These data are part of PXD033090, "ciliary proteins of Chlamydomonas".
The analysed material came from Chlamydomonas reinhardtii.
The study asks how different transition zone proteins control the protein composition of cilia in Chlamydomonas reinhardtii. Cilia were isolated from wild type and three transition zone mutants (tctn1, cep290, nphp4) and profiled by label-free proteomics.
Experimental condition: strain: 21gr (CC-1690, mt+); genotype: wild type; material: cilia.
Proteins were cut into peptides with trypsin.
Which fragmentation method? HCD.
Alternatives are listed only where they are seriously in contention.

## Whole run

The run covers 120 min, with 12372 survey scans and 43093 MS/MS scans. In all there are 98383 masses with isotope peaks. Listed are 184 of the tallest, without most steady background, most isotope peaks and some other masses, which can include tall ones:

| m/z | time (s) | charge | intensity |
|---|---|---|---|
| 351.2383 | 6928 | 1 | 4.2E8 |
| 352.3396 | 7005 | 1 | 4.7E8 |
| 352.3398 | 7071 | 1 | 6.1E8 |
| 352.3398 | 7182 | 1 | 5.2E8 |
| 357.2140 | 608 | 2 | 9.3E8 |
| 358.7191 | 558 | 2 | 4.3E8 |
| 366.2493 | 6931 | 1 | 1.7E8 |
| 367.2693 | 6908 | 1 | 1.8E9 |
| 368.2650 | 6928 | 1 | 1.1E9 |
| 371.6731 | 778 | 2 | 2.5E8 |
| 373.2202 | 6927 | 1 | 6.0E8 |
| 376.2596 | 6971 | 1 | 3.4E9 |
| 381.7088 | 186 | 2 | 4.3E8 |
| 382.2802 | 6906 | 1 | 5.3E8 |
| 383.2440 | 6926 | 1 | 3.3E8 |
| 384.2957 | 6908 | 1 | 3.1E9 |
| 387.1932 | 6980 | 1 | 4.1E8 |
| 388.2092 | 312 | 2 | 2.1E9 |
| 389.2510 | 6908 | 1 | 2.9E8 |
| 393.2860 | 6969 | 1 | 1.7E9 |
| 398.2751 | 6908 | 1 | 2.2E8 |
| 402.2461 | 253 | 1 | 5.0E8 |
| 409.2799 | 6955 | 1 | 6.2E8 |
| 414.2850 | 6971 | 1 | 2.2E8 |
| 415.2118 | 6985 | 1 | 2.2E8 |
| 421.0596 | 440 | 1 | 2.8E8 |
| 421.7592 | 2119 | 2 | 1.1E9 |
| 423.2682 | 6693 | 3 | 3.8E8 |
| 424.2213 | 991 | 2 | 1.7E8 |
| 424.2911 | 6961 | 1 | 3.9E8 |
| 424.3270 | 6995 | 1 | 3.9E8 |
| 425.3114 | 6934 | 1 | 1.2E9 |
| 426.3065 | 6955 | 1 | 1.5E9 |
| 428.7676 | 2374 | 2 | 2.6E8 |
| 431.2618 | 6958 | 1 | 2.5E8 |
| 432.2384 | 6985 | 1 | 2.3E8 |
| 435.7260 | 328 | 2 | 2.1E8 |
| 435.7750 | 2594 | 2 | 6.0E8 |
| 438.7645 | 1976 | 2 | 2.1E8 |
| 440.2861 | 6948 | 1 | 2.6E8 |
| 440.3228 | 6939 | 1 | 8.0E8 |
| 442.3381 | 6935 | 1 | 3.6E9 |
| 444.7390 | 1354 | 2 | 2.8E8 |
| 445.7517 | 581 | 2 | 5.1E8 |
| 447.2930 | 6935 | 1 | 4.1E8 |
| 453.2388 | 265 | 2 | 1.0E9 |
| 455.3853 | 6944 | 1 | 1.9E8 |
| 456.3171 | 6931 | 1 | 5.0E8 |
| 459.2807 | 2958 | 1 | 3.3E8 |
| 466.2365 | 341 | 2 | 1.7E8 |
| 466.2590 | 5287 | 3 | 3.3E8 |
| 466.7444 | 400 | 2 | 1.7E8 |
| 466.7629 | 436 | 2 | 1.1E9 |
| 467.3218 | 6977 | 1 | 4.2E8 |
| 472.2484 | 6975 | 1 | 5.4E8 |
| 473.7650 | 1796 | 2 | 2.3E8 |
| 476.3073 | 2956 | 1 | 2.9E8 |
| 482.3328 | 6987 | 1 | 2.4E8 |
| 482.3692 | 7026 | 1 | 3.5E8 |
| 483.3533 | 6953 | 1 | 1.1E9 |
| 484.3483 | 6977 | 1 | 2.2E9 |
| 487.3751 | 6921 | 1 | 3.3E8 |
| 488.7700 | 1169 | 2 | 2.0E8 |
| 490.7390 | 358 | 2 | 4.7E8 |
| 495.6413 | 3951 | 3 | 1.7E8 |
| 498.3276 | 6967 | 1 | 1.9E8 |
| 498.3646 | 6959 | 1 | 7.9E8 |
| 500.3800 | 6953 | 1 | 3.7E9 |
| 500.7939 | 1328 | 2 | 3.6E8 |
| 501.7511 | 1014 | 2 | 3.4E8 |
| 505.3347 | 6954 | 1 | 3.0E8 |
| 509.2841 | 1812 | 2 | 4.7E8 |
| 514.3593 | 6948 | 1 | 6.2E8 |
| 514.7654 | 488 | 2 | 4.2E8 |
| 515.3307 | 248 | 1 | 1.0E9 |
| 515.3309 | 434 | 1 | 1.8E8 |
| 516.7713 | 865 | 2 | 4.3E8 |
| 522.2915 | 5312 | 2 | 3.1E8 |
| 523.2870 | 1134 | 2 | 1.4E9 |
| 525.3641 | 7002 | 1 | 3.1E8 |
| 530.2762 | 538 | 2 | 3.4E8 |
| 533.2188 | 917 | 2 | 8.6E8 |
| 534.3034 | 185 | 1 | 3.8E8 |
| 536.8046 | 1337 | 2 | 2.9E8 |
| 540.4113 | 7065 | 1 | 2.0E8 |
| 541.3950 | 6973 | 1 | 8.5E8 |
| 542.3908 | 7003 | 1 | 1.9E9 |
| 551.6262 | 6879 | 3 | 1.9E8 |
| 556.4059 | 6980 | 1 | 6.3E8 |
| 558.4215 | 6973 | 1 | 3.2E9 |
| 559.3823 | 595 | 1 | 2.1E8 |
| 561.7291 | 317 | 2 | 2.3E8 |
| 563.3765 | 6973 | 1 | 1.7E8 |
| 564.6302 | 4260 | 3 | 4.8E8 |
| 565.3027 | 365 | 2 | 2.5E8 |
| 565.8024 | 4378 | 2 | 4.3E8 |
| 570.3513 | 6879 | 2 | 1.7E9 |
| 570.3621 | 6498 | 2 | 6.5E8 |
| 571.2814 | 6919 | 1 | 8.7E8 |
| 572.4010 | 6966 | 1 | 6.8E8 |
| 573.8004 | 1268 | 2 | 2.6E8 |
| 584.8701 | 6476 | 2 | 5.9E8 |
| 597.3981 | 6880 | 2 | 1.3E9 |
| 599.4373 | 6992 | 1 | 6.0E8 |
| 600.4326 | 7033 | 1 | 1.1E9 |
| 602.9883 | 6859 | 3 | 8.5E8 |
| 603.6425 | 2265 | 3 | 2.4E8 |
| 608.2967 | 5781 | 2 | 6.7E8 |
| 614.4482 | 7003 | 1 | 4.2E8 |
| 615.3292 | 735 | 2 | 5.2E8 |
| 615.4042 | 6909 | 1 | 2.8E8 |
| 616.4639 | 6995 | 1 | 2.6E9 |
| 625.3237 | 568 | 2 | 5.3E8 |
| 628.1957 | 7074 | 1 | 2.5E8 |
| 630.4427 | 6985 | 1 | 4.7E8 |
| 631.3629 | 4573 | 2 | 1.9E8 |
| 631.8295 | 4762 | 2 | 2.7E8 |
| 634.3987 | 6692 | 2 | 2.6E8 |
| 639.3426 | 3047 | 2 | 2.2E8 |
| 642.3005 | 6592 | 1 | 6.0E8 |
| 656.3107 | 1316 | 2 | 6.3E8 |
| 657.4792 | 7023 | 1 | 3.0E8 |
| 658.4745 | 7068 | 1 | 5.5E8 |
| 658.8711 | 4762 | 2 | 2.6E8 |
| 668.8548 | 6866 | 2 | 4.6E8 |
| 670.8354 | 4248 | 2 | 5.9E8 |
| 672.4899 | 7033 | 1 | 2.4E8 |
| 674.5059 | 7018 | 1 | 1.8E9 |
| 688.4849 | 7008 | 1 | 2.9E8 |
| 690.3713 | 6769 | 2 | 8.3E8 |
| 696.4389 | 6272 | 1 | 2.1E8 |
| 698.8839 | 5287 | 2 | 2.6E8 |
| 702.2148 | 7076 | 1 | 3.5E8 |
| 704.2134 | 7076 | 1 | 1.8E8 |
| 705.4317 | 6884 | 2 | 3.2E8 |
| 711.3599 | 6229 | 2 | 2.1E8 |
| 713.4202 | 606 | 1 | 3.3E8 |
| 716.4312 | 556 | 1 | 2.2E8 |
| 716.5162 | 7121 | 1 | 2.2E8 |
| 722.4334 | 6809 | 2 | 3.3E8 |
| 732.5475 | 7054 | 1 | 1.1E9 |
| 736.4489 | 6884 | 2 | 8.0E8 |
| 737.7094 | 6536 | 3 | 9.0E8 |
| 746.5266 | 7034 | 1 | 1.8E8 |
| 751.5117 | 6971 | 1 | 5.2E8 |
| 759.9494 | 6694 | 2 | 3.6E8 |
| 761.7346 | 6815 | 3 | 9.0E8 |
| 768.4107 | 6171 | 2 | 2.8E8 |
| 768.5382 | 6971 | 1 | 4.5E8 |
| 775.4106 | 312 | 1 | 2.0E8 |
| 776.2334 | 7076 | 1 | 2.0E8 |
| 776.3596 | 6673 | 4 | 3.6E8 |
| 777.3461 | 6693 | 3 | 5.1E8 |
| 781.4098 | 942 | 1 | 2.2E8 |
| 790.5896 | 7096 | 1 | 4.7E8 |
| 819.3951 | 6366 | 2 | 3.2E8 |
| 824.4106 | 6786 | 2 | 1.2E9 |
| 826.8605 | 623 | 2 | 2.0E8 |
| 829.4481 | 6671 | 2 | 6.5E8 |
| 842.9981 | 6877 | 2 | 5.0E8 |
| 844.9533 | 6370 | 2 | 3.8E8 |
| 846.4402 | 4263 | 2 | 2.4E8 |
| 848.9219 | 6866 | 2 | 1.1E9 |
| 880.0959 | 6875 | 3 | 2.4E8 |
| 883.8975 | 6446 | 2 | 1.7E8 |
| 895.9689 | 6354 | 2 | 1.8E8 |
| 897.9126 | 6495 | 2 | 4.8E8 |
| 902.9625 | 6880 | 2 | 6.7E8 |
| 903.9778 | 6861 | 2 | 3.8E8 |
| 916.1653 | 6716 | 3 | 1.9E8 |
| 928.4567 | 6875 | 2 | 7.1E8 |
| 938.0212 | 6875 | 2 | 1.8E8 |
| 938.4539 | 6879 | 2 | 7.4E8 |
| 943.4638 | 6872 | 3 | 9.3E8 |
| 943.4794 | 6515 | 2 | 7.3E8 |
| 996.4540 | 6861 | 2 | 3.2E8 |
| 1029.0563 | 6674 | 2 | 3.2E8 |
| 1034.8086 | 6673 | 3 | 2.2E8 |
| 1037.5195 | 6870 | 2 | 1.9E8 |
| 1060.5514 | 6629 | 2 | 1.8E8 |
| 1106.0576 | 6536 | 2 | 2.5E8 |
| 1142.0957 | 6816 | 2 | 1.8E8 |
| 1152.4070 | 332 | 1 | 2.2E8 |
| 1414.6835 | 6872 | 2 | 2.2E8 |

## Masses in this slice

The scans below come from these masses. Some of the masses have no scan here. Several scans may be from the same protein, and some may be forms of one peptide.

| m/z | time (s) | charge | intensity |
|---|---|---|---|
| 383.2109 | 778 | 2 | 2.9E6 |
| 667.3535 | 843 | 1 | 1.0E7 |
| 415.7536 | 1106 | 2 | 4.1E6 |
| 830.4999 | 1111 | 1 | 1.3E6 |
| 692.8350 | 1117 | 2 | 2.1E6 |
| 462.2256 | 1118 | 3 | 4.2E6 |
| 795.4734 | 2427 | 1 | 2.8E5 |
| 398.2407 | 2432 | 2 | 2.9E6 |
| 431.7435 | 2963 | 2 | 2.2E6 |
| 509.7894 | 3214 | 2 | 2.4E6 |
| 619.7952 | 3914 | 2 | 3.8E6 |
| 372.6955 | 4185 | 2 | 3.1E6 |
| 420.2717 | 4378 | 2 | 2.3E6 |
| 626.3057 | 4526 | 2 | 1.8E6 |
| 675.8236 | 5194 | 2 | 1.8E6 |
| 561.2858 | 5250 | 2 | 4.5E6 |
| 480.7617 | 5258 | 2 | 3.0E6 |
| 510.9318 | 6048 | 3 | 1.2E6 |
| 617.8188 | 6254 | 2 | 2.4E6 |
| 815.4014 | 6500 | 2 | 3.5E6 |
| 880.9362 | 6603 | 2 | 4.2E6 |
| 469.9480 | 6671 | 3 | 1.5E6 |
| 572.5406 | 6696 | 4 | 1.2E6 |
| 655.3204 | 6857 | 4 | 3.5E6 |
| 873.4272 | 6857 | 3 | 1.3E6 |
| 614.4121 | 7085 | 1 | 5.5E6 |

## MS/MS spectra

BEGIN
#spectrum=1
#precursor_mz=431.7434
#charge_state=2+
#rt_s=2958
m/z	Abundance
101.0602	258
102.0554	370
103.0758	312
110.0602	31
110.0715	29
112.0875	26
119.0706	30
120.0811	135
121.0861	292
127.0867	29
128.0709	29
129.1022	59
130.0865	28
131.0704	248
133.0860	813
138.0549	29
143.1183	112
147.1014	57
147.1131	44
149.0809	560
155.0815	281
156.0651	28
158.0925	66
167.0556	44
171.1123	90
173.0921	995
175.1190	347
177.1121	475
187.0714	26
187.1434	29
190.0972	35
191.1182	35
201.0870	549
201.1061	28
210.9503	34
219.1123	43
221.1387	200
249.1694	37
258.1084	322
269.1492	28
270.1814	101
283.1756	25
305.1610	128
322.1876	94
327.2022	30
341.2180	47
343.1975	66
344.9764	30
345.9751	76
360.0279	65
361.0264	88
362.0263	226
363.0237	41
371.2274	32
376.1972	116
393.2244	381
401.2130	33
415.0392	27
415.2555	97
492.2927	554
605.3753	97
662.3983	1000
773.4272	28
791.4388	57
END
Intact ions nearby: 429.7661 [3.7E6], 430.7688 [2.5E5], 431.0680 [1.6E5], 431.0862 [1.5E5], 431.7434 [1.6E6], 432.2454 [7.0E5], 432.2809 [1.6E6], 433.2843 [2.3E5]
Best match: AEGLVAFR (confidence 0.99)
Assigned peaks:
662.40: y6+
173.09: a2+
492.29: y4+
201.09: b2+
393.22: y3+
102.06: immonium E
175.12: y1+
258.11: b3+
120.08: immonium F
305.16: y2-NH3+
376.20: y3-NH3+
143.12: int GL-CO
270.18: int GLV
605.38: y5+
322.19: y2+
171.11: int GL
158.09: y1-NH3+
791.44: y7+
341.22: int GLVA
219.11: int AF
191.12: int AF-CO
773.43: y7-H2O+
112.09: immonium R-NH3
187.07: int EG

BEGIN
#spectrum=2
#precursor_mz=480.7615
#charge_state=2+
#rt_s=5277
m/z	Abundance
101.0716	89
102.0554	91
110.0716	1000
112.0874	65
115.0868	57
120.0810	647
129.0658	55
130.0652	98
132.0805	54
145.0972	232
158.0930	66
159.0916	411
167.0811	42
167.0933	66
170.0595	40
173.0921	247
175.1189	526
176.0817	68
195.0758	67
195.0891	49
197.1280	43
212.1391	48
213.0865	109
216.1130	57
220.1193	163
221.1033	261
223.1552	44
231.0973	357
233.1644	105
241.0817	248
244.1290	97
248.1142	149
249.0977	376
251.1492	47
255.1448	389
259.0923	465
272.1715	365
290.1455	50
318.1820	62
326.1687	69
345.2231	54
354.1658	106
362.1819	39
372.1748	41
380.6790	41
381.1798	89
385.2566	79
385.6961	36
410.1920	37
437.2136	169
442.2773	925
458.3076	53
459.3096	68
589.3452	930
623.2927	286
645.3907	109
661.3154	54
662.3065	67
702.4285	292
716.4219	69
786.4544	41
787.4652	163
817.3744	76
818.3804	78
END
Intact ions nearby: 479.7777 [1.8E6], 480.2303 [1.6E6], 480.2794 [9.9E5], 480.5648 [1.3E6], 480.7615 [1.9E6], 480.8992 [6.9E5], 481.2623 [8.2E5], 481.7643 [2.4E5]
Best match: EEIFGLPR (confidence 0.99)
Assigned peaks:
589.35: y5+
442.28: y4+
120.08: immonium F
175.12: y1+
259.09: b2+
255.14: y2-NH3+
272.17: y2+
231.10: a2+
702.43: y6+
241.08: b2-H2O+
354.17: b3-H2O+
102.06: a1+
385.26: y3+
158.09: y1-NH3+
112.09: immonium R-NH3
318.18: int IFG
372.17: b3+

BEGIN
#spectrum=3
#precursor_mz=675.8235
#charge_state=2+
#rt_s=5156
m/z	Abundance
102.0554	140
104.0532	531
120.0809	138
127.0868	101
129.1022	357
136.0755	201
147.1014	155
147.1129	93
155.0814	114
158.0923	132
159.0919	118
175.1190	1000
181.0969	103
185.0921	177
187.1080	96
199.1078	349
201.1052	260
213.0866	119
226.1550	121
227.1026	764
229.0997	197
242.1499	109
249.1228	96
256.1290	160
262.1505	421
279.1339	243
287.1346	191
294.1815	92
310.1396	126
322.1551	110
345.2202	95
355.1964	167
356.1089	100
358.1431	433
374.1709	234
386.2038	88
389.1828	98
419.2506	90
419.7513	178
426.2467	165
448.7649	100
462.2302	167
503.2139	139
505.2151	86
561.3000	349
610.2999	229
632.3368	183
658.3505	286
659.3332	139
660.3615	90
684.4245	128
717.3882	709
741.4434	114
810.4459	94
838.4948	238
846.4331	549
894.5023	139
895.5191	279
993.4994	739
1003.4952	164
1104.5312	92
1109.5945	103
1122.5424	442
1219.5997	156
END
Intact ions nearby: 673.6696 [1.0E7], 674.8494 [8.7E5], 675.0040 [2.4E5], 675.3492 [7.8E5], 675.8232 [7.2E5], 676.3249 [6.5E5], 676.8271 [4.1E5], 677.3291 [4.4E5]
Best match: MPEFEGVVAESR (confidence 0.99)
Assigned peaks:
175.12: y1+
227.10: int PE
993.50: y9+
717.39: y7+
846.43: y8+
104.05: immonium M
1122.54: y10+
358.14: b3+
262.15: y2+
199.11: int PE-CO
561.30: y5+
201.11: a2+
374.17: y3-NH3+
610.30: y11++
229.10: b2+
462.23: y4+
1219.60: y11+
102.06: immonium E
503.21: int PEFE
120.08: immonium F
158.09: y1-NH3+
1104.53: y10-H2O+
660.36: y6+
505.22: b4+

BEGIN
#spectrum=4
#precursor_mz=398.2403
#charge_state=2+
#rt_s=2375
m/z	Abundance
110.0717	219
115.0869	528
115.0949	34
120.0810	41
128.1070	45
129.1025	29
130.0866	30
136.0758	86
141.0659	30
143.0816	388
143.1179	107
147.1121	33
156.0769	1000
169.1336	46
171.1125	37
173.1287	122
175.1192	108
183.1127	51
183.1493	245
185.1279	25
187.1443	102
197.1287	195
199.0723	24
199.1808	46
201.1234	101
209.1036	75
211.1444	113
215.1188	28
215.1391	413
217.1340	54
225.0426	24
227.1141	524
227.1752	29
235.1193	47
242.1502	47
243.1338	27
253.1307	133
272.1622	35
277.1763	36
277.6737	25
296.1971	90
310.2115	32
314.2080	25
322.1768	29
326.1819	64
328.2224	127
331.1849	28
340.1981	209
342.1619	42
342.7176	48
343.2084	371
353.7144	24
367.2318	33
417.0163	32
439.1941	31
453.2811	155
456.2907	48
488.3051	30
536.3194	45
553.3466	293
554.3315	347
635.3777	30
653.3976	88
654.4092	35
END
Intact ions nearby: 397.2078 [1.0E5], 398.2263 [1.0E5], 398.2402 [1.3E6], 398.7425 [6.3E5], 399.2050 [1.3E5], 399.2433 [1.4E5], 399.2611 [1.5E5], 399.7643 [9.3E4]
Best match: ELPLPAR (confidence 0.55)
Assigned peaks:
215.14: a2+
343.21: y3+
553.35: y5+
175.12: y1+
326.18: y3-NH3+
456.29: y4+
536.32: y5-NH3+
277.18: y5++
322.18: b3-H2O+
243.13: b2+

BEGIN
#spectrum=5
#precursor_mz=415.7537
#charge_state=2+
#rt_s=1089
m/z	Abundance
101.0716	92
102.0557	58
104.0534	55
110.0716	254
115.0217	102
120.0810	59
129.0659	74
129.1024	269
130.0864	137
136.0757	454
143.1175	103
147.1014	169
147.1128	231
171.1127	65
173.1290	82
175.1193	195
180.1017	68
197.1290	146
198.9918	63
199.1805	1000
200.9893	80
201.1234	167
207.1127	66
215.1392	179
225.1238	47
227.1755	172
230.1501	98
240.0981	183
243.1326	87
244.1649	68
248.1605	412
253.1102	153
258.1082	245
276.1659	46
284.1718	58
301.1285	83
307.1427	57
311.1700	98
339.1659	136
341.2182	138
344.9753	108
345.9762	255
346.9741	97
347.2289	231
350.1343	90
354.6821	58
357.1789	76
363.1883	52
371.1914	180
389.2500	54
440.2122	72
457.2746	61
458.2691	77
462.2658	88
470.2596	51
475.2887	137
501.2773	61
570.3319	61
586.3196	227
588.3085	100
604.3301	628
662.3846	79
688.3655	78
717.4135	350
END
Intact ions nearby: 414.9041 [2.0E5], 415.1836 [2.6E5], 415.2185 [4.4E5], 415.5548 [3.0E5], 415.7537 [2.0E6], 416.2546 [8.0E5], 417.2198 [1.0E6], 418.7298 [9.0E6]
Best match: LLEQVTK (confidence 0.99)
Assigned peaks:
199.18: a2+
604.33: y5+
248.16: y2+
717.41: y6+
129.10: y1-H2O+
147.11: y1+
347.23: y3+
586.32: y5-H2O+
371.19: int LEQ
227.18: b2+
475.29: y4+
130.09: y1-NH3+
339.17: int EQV-H2O
230.15: y2-H2O+
101.07: immonium Q
357.18: int EQV
457.27: y4-H2O+
102.06: immonium E
470.26: int LEQV

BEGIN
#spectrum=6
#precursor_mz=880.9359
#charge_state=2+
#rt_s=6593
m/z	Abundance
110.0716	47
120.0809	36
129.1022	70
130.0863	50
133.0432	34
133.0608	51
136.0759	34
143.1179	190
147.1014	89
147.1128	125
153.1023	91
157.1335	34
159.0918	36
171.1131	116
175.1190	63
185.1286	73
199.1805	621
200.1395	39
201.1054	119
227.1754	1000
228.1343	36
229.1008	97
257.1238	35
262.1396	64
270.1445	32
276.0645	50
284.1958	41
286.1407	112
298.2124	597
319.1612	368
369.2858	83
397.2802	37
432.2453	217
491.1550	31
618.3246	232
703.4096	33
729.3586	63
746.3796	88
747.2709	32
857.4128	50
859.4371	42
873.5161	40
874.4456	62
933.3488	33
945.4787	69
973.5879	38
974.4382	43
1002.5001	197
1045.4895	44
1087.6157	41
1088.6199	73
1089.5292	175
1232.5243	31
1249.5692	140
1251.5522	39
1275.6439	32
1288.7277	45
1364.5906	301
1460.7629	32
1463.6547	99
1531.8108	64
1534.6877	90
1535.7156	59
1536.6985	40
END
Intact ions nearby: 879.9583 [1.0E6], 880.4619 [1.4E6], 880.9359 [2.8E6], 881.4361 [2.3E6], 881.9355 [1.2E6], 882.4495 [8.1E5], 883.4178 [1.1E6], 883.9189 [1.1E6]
Best match: LLAVDC(+57.02)SGAQQWLGDK (confidence 0.99)
Assigned peaks:
227.18: b2+
199.18: a2+
298.21: b3+
319.16: y3+
1364.59: y12+
618.32: y5+
432.25: y4+
1002.50: y9+
143.12: int AV-CO
1089.53: y10+
1249.57: y11+
147.11: y1+
171.11: int AV
286.14: int AVD
1463.65: y13+
1534.69: y14+
746.38: y6+
369.29: a4+
185.13: int LA
129.10: y1-H2O+
945.48: y8+
262.14: y2+
729.36: y6-NH3+
874.45: y7+
276.06: int DC(+57.02)
857.41: y7-NH3+
130.09: y1-NH3+
284.20: int LAV
397.28: b4+
159.09: immonium W
257.12: int QQ
133.04: immonium C(cam)
157.13: int LA-CO

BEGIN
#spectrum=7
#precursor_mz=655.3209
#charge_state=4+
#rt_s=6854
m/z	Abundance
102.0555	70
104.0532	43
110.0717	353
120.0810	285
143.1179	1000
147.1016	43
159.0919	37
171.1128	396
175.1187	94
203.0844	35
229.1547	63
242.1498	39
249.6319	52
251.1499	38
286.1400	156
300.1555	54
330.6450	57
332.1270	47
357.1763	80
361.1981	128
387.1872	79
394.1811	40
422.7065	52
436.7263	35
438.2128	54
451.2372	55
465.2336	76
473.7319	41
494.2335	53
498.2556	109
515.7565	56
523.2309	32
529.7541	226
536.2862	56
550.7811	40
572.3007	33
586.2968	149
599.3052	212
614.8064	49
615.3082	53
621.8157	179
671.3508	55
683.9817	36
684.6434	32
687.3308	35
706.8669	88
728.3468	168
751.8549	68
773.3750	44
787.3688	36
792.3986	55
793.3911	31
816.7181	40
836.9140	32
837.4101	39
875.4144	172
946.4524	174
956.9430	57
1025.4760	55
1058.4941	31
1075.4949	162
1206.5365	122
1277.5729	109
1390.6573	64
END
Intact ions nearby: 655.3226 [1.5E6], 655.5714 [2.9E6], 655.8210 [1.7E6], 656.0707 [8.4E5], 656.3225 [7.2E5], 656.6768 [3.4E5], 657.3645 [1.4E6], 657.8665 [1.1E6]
Best match: AVADVLHGAQHELAMEAFETHWR (confidence 0.99)
Assigned peaks:
143.12: a2+
171.11: b2+
110.07: immonium H
120.08: immonium F
599.31: y4+
946.45: y7+
875.41: y6+
728.35: y5+
1075.49: y8+
286.14: int VAD
361.20: y2+
1206.54: y9+
498.26: y3+
1277.57: y10+
175.12: y1+
706.87: b14++
357.18: b4+
102.06: immonium E
1390.66: y11+
956.94: y16++
1025.48: y17++
671.35: b13++
300.16: y4++
438.21: y6++
615.31: b12++ isotope
249.63: y3++
614.81: b12++
332.13: int AME
104.05: immonium M
473.73: y7++
394.18: int HGAQ
816.72: y21+++
837.41: b16++ isotope
242.15: b3+
251.15: int LH
159.09: immonium W
683.98: y17+++
203.08: int AM
836.91: b16++

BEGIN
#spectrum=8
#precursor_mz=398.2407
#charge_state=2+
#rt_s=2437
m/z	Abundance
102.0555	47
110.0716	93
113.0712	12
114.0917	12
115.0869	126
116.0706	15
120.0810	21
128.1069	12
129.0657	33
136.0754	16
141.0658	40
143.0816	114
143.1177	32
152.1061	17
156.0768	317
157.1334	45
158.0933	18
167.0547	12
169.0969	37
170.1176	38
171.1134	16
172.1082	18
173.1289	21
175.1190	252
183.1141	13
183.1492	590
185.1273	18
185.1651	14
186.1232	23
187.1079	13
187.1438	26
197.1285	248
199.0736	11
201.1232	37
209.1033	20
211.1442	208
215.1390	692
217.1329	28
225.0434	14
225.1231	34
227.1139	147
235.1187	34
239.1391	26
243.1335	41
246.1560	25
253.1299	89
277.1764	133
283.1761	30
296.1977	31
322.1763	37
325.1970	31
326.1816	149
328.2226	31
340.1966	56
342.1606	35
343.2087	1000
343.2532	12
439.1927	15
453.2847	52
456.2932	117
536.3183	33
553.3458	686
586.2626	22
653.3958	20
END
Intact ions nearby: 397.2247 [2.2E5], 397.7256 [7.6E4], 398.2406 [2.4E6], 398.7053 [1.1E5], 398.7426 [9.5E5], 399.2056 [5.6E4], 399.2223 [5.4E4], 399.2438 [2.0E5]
Best match: ELPLPAR (confidence 0.85)
Assigned peaks:
343.21: y3+
215.14: a2+
553.35: y5+
183.15: int LP-CO
175.12: y1+
211.14: int LP
326.18: y3-NH3+
277.18: y5++
456.29: y4+
102.06: a1+
243.13: b2+
169.10: int PA
322.18: b3-H2O+
225.12: b2-H2O+
536.32: y5-NH3+
325.20: y3-H2O+
246.16: y2+
158.09: y1-NH3+

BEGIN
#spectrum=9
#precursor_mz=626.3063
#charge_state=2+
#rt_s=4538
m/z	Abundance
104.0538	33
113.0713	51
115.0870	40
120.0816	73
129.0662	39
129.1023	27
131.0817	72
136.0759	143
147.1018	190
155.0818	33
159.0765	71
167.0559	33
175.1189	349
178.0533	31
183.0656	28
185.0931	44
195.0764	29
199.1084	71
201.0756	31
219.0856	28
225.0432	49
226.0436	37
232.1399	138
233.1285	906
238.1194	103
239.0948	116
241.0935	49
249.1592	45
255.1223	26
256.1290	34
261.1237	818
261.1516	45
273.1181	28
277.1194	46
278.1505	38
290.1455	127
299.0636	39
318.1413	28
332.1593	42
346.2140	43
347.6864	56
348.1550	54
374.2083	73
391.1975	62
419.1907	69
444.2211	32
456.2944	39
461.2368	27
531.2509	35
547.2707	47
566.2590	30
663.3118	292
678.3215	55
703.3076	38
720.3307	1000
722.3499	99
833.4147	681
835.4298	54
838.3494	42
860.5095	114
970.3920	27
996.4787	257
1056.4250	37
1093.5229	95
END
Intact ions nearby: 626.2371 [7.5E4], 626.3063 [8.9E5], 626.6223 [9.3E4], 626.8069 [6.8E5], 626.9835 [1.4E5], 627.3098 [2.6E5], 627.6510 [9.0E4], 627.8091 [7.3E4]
Best match: ASPYIGPFEDR (confidence 0.99)
Assigned peaks:
720.33: y6+
233.13: int PY-CO
261.12: int PY
833.41: b8+
175.12: y1+
663.31: y5+
996.48: y8+
136.08: immonium Y
290.15: y2+
238.12: b3-H2O+
1093.52: y9+
120.08: immonium F
374.21: int PYI
131.08: a2+
159.08: b2+
419.19: b4+
391.20: a4+
348.16: int SPY
547.27: y9++
277.12: int FE
185.09: int SP
332.16: y5++
703.31: y6-NH3+
256.13: b3+
155.08: int GP
566.26: y4+
273.12: y2-NH3+
461.24: int SPYI

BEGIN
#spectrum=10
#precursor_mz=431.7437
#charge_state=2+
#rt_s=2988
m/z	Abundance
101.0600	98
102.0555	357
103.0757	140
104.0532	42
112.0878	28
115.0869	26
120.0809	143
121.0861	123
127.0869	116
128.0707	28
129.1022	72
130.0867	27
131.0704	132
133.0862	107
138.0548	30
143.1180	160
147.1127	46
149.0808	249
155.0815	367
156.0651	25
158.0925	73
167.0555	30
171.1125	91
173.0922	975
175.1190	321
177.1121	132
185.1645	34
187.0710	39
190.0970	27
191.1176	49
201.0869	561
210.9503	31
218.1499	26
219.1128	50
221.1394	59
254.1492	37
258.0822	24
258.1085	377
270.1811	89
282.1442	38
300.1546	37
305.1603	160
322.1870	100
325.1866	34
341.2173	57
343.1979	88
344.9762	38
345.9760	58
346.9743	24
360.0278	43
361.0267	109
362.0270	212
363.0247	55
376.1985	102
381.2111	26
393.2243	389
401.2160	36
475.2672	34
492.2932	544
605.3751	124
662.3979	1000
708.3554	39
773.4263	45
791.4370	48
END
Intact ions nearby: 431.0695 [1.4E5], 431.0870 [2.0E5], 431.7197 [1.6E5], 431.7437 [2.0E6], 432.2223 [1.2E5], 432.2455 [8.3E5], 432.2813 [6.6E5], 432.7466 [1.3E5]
Same precursor as scan 1. The peaks in common include scan 1's b3+, y1+, y2+, y3+, y4+, y5+, y6+ and y7+.
Best match: AEGLVAFR (confidence 0.99)
Assigned peaks:
662.40: y6+
173.09: a2+
201.09: b2+
492.29: y4+
393.22: y3+
258.11: b3+
102.06: immonium E
175.12: y1+
143.12: int GL-CO
305.16: y2-NH3+
120.08: immonium F
605.38: y5+
376.20: y3-NH3+
322.19: y2+
171.11: int GL
270.18: int GLV
158.09: y1-NH3+
341.22: int GLVA
219.11: int AF
191.12: int AF-CO
791.44: y7+
773.43: y7-H2O+
187.07: int EG
282.14: int EGL-H2O
300.15: int EGL
475.27: y4-NH3+
112.09: immonium R-NH3

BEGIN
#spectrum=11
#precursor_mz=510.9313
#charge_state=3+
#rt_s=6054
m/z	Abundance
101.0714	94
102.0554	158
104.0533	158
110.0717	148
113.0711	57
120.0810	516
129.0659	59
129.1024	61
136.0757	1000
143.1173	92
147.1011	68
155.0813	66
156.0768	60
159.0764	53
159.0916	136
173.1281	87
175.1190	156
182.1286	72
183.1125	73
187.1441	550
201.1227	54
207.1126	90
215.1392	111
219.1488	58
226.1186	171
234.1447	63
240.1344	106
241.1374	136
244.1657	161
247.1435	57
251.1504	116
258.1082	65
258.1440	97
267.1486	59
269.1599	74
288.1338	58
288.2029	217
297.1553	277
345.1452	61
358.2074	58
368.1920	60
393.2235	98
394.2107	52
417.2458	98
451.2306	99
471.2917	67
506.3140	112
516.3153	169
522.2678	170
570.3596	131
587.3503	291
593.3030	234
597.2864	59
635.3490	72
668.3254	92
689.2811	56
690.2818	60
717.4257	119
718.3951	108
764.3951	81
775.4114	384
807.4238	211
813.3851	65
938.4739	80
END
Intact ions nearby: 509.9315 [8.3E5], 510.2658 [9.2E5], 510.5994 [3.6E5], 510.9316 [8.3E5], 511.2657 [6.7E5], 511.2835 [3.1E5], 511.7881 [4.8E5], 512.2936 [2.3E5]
Best match: HLAAIEEVAEYASK (confidence 0.90)
Assigned peaks:
136.08: immonium Y
102.06: immonium E
110.07: immonium H
251.15: b2+
506.31: b5+
393.22: b4+
668.33: y6+
764.40: b7+
635.35: b6+
234.14: y2+
129.10: y1-H2O+
597.29: y5+
Likely interfering peptide: PGAAPGAAYGMAVELR/3 at m/z 510.93, with b2+ 155.08, y1+ 175.12, b3+ 226.12, y2+ 288.20, b4+ 297.16, b5+ 394.21, y3+ 417.25, b6+ 451.23, y4+ 516.32, b7+ 522.27, y5+ 587.35, b8+ 593.30, y6+ 718.40, y7+ 775.41, b10+ 813.39, y8+ 938.47

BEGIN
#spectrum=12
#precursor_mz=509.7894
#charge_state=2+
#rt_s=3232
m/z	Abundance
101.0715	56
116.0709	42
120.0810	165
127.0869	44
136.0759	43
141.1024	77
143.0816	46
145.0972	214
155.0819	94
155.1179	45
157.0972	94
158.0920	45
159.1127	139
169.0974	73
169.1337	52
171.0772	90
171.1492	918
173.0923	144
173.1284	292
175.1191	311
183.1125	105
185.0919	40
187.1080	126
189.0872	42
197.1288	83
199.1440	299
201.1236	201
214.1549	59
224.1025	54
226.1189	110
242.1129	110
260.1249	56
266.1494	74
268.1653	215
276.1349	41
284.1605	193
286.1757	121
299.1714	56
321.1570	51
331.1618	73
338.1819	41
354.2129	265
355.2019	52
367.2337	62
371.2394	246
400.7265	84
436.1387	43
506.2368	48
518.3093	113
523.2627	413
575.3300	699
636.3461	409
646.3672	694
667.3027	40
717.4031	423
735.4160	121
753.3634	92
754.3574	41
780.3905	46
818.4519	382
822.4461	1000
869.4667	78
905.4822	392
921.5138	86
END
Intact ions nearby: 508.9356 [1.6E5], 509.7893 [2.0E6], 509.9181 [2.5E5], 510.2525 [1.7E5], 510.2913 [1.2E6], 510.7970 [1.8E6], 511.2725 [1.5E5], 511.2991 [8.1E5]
Best match: ISTAAGFPVR (confidence 0.99)
Assigned peaks:
575.33: y5+
646.37: y6+
717.40: y7+
905.48: y9+
818.45: y8+
175.12: y1+
173.13: a2+
354.21: y3-NH3+
371.24: y3+
145.10: int TA-CO
201.12: b2+
284.16: b3-H2O+
120.08: immonium F
173.09: int TA
518.31: y4+
242.11: int STA-H2O
183.11: b2-H2O+
155.08: int TA-H2O
171.08: int ST-H2O
400.73: y8-H2O++
197.13: int PV
331.16: int STAA
260.12: int STA
355.20: b4-H2O+
169.13: int PV-CO
143.08: int AA
158.09: y1-NH3+
189.09: int ST
276.13: int AGF

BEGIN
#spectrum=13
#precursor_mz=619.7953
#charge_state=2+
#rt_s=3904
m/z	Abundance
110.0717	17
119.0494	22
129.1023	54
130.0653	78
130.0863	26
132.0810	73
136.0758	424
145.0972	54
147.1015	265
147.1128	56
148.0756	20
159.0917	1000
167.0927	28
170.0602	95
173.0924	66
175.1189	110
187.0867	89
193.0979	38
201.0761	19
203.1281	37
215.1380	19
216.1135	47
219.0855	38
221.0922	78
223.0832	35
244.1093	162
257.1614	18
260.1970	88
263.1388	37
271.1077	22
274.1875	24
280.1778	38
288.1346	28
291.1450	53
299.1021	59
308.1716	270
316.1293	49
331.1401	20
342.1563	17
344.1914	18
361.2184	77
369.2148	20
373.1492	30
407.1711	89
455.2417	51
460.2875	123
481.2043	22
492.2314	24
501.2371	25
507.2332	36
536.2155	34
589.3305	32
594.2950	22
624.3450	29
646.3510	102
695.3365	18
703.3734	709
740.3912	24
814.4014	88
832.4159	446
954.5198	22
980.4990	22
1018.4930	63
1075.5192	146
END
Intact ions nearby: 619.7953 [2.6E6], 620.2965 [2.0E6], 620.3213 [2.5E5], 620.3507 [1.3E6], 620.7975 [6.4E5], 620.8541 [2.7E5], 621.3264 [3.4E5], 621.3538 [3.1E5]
Best match: YGWEGGEVSVR (confidence 0.99)
Assigned peaks:
159.09: immonium W
703.37: y7+
832.42: y8+
136.08: immonium Y
244.11: int GW
1075.52: y10+
460.29: y4+
175.12: y1+
646.35: y6+
407.17: b3+
814.40: y8-H2O+
221.09: b2+
361.22: y3+
1018.49: y9+
316.13: int WE
216.11: int GW-CO
193.10: a2+
536.22: b4+
589.33: y5+
373.15: int GWE
288.13: int WE-CO
501.24: y9-NH3++
274.19: y2+
257.16: y2-NH3+
344.19: y3-NH3+

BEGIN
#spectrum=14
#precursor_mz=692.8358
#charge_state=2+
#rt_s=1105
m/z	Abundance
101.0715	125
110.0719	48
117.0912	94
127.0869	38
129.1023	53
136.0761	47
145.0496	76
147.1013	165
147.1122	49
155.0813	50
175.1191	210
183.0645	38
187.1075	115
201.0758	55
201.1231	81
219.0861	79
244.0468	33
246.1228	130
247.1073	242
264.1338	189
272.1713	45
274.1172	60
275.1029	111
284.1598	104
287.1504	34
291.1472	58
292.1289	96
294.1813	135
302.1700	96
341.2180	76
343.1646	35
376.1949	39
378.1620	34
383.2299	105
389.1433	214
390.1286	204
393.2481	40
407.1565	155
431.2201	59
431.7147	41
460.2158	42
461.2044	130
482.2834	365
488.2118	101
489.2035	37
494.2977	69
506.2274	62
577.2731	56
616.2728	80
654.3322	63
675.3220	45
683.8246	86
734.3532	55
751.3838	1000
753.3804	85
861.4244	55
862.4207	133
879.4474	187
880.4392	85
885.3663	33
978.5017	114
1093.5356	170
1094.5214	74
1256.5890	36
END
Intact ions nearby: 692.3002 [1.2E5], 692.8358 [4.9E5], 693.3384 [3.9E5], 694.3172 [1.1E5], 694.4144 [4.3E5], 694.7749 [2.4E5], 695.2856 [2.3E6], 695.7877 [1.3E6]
Best match: QYDVQPGDGHIR (confidence 0.99)
Assigned peaks:
751.38: y7+
482.28: y4+
389.14: b3-H2O+
175.12: y1+
390.13: b3-NH3+
264.13: a2+
879.45: y8+
1093.54: y10+
407.16: b3+
862.42: y8-NH3+
101.07: a1+
978.50: y9+
275.10: b2-NH3+
488.21: b4-H2O+
292.13: b2+
683.82: parent-H2O++
616.27: b5-H2O+
654.33: y6+
506.23: b4+
274.12: b2-H2O+
431.22: y8-H2O++
577.27: int PGDGHI
861.42: y8-H2O+
734.35: y7-NH3+
155.08: int PG
110.07: immonium H
136.08: immonium Y
431.71: y8-NH3++
376.19: y7++
127.09: int PG-CO
489.20: b4-NH3+
1256.59: y11+
885.37: b8-H2O+

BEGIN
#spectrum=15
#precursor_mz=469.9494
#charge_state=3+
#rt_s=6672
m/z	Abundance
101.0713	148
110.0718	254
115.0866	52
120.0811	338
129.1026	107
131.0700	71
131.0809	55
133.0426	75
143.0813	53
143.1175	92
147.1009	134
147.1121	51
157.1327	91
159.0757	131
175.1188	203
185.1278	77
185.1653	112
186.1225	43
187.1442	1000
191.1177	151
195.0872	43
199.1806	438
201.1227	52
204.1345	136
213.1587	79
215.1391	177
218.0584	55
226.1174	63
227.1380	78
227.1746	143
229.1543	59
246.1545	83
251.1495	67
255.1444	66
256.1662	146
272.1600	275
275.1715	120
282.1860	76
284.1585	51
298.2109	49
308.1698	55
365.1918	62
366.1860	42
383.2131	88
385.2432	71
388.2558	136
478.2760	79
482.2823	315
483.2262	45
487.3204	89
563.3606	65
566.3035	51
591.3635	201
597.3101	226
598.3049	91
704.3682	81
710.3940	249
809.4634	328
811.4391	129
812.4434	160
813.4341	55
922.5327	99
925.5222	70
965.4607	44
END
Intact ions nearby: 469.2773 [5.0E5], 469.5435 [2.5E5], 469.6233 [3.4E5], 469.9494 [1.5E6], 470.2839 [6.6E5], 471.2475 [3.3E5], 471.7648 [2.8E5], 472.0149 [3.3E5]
Best match: TLSALIVIDVHAR (confidence 0.99)
Assigned peaks:
187.14: a2+
809.46: y7+
482.28: y4+
272.16: int LSA
110.07: immonium H
710.39: y6+
597.31: y5+
175.12: y1+
215.14: b2+
383.21: y3+
246.15: y2+
385.24: int LSAL
308.17: int VHA
284.16: b3-H2O+
298.21: int ALI
366.19: y3-NH3+

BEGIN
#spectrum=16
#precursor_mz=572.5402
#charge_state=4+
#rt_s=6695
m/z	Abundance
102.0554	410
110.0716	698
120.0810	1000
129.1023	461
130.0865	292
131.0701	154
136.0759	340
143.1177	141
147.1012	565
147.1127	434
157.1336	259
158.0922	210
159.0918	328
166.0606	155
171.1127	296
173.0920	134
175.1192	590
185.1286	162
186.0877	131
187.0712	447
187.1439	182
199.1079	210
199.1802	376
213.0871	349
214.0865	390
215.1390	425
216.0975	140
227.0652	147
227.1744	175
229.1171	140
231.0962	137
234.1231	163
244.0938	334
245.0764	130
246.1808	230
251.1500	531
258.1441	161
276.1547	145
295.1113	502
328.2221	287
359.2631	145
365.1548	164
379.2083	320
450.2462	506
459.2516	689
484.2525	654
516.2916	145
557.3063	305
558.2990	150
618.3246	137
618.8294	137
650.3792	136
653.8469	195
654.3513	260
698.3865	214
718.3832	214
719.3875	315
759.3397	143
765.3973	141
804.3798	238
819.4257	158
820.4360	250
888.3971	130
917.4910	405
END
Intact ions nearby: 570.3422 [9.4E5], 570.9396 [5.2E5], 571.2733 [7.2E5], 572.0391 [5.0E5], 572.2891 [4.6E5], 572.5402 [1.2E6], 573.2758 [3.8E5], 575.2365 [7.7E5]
Best match: LHQAPDSTEALDELDKFVEK as its M+2 isotope (confidence 0.90)
Assigned peaks:
120.08: immonium F
110.07: immonium H
251.15: b2+
450.25: b4+
129.10: y1-H2O+
147.11: y1+
102.06: immonium E
379.21: b3+
130.09: y1-NH3+
654.35: y11++ isotope
653.85: y11++
258.14: y2-H2O+
276.15: y2+
618.83: y10++ isotope
618.32: y10++

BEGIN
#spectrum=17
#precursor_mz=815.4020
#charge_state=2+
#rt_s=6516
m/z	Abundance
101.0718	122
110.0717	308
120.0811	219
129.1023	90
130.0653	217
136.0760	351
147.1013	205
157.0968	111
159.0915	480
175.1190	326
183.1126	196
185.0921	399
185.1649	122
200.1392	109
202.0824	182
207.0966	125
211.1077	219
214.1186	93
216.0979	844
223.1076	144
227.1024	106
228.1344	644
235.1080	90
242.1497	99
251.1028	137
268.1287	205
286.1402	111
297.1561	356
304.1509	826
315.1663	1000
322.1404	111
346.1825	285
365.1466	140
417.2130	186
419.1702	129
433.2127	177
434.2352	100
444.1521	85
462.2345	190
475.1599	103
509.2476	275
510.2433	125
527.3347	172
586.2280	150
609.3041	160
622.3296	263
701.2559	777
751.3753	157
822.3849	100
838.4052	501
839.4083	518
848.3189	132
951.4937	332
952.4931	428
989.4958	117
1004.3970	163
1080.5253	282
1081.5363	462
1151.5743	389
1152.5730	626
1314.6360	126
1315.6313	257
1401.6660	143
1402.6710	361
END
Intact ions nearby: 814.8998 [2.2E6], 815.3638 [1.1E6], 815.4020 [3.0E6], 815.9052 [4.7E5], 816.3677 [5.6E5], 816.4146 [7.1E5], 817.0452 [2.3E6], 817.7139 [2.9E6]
Best match: LNSYAELSELYGNR as its M+1 isotope (confidence 0.99)
Assigned peaks:
315.17: b3+
228.13: b2+
1152.57: y10+ isotope
839.41: y7+ isotope
838.41: y7+
1081.54: y9+ isotope
952.49: y8+ isotope
1151.57: y10+
1402.67: y12+ isotope
297.16: b3-H2O+
136.08: immonium Y
951.49: y8+
175.12: y1+
346.18: y3+
1080.53: y9+
509.25: y4+
622.33: y5+
1315.63: y11+ isotope
211.11: b2-NH3+
751.38: y6+
1401.67: y12+
365.15: int NSY
1314.64: y11+
322.14: int SYA
200.14: a2+

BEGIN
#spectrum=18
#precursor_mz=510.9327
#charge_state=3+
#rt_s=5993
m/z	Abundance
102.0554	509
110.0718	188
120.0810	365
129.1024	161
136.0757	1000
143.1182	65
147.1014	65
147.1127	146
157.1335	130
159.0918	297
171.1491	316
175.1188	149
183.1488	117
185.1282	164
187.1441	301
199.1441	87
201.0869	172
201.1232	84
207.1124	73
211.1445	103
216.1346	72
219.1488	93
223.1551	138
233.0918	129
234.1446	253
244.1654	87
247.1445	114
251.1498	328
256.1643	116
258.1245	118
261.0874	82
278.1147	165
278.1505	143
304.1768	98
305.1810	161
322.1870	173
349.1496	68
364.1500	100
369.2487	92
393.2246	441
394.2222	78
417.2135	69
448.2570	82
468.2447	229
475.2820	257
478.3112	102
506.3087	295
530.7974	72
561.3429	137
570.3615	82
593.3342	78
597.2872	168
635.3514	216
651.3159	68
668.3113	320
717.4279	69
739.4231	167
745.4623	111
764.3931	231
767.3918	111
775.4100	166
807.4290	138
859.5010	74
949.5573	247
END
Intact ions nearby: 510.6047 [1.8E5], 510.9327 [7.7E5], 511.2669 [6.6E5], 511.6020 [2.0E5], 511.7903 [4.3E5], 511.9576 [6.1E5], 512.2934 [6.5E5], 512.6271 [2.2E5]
The same precursor as scan 11. Recurring here: that scan's b2+, b4+, b5+, b6+, b7+, y2+ and y5+.
Best match: HLAAIEEVAEYASK (confidence 0.99)
Assigned peaks:
136.08: immonium Y
102.06: immonium E
393.22: b4+
251.15: b2+
506.31: b5+
234.14: y2+
764.39: b7+
468.24: y4+
635.35: b6+
110.07: immonium H
322.19: b3+
597.29: y5+
129.10: y1-H2O+
305.18: y3+
147.11: y1+
223.16: a2+
256.16: int LAA
767.39: y7+
478.31: a5+
364.15: int AEY
304.18: b3-H2O+
369.25: int LAAI
216.13: y2-H2O+

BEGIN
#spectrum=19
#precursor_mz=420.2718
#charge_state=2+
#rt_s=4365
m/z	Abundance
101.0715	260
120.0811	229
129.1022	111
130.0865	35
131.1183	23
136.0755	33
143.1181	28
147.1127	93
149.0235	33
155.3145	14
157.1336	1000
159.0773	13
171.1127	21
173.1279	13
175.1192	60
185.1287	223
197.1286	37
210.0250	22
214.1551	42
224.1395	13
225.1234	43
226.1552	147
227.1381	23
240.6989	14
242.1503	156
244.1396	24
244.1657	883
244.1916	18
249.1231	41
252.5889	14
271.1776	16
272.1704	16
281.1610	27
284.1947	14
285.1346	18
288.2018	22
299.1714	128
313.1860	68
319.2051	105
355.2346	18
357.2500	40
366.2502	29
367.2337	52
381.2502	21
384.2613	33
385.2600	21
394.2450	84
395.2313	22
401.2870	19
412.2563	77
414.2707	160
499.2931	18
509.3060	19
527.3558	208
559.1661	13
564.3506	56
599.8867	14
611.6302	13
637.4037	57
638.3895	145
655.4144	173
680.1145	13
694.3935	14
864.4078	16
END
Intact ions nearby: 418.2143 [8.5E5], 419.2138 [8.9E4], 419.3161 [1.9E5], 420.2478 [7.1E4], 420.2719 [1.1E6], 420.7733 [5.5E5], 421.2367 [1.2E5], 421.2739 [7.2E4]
Best match: ALQLGLPK (confidence 0.99)
Assigned peaks:
157.13: a2+
244.17: y2+
101.07: immonium Q
185.13: b2+
527.36: y5+
655.41: y6+
414.27: y4+
242.15: int LQ
226.16: y2-H2O+
638.39: y6-NH3+
299.17: int QLG
129.10: y1-H2O+
147.11: y1+
412.26: int LQLG
313.19: b3+
214.16: int LQ-CO
357.25: y3+
130.09: y1-NH3+
143.12: int LG-CO
227.14: y2-NH3+
171.11: int LG
381.25: int LGLP
355.23: int LQL
284.19: int LGL

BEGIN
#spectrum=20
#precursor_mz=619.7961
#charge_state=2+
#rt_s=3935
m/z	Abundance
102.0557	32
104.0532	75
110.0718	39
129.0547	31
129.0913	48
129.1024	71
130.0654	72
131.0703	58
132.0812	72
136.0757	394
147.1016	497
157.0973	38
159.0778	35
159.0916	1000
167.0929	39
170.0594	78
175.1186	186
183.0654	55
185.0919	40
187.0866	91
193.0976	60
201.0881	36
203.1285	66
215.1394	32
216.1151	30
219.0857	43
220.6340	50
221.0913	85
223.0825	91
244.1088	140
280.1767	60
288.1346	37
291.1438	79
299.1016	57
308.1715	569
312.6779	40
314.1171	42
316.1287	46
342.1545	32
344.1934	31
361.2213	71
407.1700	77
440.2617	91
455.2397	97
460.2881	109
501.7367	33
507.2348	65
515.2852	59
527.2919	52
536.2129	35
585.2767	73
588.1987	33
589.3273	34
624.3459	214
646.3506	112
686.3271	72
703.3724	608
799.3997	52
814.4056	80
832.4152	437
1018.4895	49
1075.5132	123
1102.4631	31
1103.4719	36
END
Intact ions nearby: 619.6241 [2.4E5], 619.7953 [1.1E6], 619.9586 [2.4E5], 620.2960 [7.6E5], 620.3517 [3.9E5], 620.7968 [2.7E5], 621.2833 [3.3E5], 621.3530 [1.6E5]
Same precursor as scan 13. The peaks in common include that scan's y3+, y4+, y5+, y6+, y7+, y8+, y9+ and y10+.
Best match: YGWEGGEVSVR (confidence 0.99)
Assigned peaks:
159.09: immonium W
703.37: y7+
832.42: y8+
136.08: immonium Y
175.12: y1+
244.11: int GW
1075.51: y10+
646.35: y6+
460.29: y4+
221.09: b2+
814.41: y8-H2O+
407.17: b3+
361.22: y3+
193.10: a2+
1018.49: y9+
316.13: int WE
288.13: int WE-CO
536.21: b4+
589.33: y5+
102.06: immonium E
344.19: y3-NH3+

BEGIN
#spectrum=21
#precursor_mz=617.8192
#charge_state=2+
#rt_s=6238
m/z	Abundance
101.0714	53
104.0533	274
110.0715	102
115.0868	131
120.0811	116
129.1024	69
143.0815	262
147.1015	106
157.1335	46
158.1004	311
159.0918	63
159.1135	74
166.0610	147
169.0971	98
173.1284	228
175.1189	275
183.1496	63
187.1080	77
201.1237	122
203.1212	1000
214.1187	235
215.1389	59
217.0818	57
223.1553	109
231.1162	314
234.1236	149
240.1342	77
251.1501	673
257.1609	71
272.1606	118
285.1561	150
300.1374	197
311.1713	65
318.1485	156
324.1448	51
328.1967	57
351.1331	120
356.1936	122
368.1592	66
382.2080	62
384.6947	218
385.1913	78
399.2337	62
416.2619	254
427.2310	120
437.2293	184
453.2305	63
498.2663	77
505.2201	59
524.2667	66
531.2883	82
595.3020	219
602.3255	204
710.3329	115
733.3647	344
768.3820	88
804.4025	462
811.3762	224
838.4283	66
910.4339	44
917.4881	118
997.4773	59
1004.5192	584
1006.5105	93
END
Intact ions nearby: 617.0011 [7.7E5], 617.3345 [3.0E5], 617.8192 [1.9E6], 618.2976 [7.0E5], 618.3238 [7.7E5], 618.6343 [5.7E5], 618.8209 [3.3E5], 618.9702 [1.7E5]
Best match: MVSLAMADQLR (confidence 0.99)
Assigned peaks:
203.12: a2+
1004.52: y9+
804.40: y7+
733.36: y6+
231.12: b2+
175.12: y1+
104.05: immonium M
416.26: y3+
173.13: int SL-CO
602.33: y5+
300.14: b3-H2O+
318.15: b3+
201.12: int SL
272.16: int SLA
917.49: y8+
169.10: int VS-H2O
531.29: y4+
187.11: int VS
159.11: int VS-CO
399.23: y3-NH3+
101.07: immonium Q

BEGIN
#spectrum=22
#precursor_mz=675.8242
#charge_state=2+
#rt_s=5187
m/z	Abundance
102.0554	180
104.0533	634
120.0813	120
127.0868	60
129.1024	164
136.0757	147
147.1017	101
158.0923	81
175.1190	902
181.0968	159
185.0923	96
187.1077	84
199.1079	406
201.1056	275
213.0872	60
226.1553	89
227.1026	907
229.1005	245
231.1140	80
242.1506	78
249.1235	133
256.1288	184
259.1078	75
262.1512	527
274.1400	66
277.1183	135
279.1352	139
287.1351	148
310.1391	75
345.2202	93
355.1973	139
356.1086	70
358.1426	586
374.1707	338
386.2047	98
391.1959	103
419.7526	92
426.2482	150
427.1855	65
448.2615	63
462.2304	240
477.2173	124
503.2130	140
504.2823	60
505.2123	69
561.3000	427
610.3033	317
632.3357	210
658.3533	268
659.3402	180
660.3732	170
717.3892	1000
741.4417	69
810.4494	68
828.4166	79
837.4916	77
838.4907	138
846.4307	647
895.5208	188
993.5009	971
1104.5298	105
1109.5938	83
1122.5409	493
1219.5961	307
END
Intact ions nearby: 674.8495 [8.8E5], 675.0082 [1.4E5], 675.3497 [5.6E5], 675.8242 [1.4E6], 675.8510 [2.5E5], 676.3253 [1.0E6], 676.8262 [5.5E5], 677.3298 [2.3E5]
Same precursor as scan 3. Recurring here: scan 3's y5+, y6+, y7+, y8+, y9+, y10+, y11+ and y11++.
Best match: MPEFEGVVAESR (confidence 0.99)
Assigned peaks:
717.39: y7+
993.50: y9+
227.10: int PE
175.12: y1+
846.43: y8+
104.05: immonium M
358.14: b3+
262.15: y2+
1122.54: y10+
561.30: y5+
199.11: int PE-CO
374.17: y3-NH3+
610.30: y11++
1219.60: y11+
201.11: a2+
229.10: b2+
462.23: y4+
102.06: immonium E
660.37: y6+
503.21: int PEFE
277.12: int EF
249.12: int EF-CO
477.22: a4+
120.08: immonium F
1104.53: y10-H2O+
391.20: y3+
158.09: y1-NH3+
828.42: y8-H2O+
259.11: int EF-H2O
505.21: b4+

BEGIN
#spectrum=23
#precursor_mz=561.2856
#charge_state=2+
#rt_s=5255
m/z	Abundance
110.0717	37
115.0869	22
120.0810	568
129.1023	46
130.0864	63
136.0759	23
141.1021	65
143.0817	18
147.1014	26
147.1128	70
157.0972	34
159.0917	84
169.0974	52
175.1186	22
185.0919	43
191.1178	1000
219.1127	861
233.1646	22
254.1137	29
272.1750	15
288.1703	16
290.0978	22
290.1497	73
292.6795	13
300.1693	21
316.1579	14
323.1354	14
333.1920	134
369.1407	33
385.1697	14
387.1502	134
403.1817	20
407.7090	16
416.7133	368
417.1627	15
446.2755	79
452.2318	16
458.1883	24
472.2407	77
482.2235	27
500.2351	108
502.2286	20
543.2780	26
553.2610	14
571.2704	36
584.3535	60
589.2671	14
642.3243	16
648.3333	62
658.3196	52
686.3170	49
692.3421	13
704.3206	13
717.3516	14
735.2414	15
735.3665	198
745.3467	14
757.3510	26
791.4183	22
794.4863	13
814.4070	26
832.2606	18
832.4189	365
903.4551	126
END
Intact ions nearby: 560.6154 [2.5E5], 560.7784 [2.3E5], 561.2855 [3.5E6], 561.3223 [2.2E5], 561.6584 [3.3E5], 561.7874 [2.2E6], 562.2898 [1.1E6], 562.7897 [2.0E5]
Best match: AFAPSSDLWK (confidence 0.99)
Assigned peaks:
191.12: a2+
219.11: b2+
120.08: immonium F
416.71: y7++
832.42: y7+
735.37: y6+
387.15: int PSSD
333.19: y2+
903.46: y8+
500.24: int PSSDL
159.09: immonium W
446.28: y3+
290.15: b3+
147.11: y1+
141.10: int AP-CO
130.09: y1-NH3+
648.33: y5+
169.10: int AP
686.32: int PSSDLW
129.10: y1-H2O+
185.09: int PS
157.10: int PS-CO
814.41: y7-H2O+
290.10: int SSD
300.17: int LW
502.23: int SDLW
403.18: int SSDL
452.23: y8++
407.71: y7-H2O++
272.18: int LW-CO
717.35: y6-H2O+
316.16: y5-NH3++

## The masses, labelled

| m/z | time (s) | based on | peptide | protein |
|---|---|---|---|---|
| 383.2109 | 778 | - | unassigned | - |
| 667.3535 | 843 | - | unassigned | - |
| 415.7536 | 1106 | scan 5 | LLEQVTK | Dynein axonemal heavy chain 7 (A0A2K3DSC5) |
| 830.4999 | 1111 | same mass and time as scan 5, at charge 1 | LLEQVTK | Dynein axonemal heavy chain 7 (A0A2K3DSC5) |
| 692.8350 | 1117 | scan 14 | QYDVQPGDGHIR | Dynein axonemal heavy chain 7 (A0A2K3DSC5) |
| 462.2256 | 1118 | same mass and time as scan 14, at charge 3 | QYDVQPGDGHIR | Dynein axonemal heavy chain 7 (A0A2K3DSC5) |
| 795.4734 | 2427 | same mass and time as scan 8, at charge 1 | ELPLPAR | Dynein axonemal heavy chain 7 (A0A2K3DSC5) |
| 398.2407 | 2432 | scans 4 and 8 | ELPLPAR | Dynein axonemal heavy chain 7 (A0A2K3DSC5) |
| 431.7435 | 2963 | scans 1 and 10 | AEGLVAFR | Dynein axonemal heavy chain 7 (A0A2K3DSC5) |
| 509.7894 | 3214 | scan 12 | ISTAAGFPVR | Dynein axonemal heavy chain 7 (A0A2K3DSC5) |
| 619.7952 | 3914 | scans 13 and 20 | YGWEGGEVSVR | Dynein axonemal heavy chain 7 (A0A2K3DSC5) |
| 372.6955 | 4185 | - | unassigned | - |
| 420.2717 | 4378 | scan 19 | ALQLGLPK | Dynein axonemal heavy chain 7 (A0A2K3DSC5) |
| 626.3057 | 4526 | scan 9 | ASPYIGPFEDR | Dynein axonemal heavy chain 7 (A0A2K3DSC5) |
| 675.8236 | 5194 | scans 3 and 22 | MPEFEGVVAESR | Dynein axonemal heavy chain 7 (A0A2K3DSC5) |
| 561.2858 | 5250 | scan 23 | AFAPSSDLWK | Dynein axonemal heavy chain 7 (A0A2K3DSC5) |
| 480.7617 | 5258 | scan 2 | EEIFGLPR | Dynein axonemal heavy chain 7 (A0A2K3DSC5) |
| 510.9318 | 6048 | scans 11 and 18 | HLAAIEEVAEYASK | Dynein axonemal heavy chain 7 (A0A2K3DSC5) |
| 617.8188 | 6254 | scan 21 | MVSLAMADQLR | Dynein axonemal heavy chain 7 (A0A2K3DSC5) |
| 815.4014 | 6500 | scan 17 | LNSYAELSELYGNR as its M+1 isotope | Dynein axonemal heavy chain 7 (A0A2K3DSC5) |
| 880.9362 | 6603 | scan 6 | LLAVDC(+57.02)SGAQQWLGDK | Dynein axonemal heavy chain 7 (A0A2K3DSC5) |
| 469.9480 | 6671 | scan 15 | TLSALIVIDVHAR | Dynein axonemal heavy chain 7 (A0A2K3DSC5) |
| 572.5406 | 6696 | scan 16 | LHQAPDSTEALDELDKFVEK as its M+2 isotope | Dynein axonemal heavy chain 7 (A0A2K3DSC5) |
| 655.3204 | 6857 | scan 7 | AVADVLHGAQHELAMEAFETHWR | Dynein axonemal heavy chain 7 (A0A2K3DSC5) |
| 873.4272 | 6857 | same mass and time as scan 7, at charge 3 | AVADVLHGAQHELAMEAFETHWR | Dynein axonemal heavy chain 7 (A0A2K3DSC5) |
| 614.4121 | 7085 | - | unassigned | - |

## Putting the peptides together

- Scans 1, 2, 3, 5, 6, 7, 8, 9, 10, 11, 12, 13, 14, 15, 16, 17, 18, 19, 20, 21, 22 and 23: 18 peptides of Dynein axonemal heavy chain 7 (CHLRE_05g244250v5, A0A2K3DSC5). These scans cover residues 507-513, 600-610, 626-637, 824-847, 881-900, 905-939, 1013-1034, 1046-1055, 1139-1148, 1158-1179, 1234-1244, 1331-1337, 1515-1527 and 1552-1562 of its 4309 residues. Scan 4 may belong here too.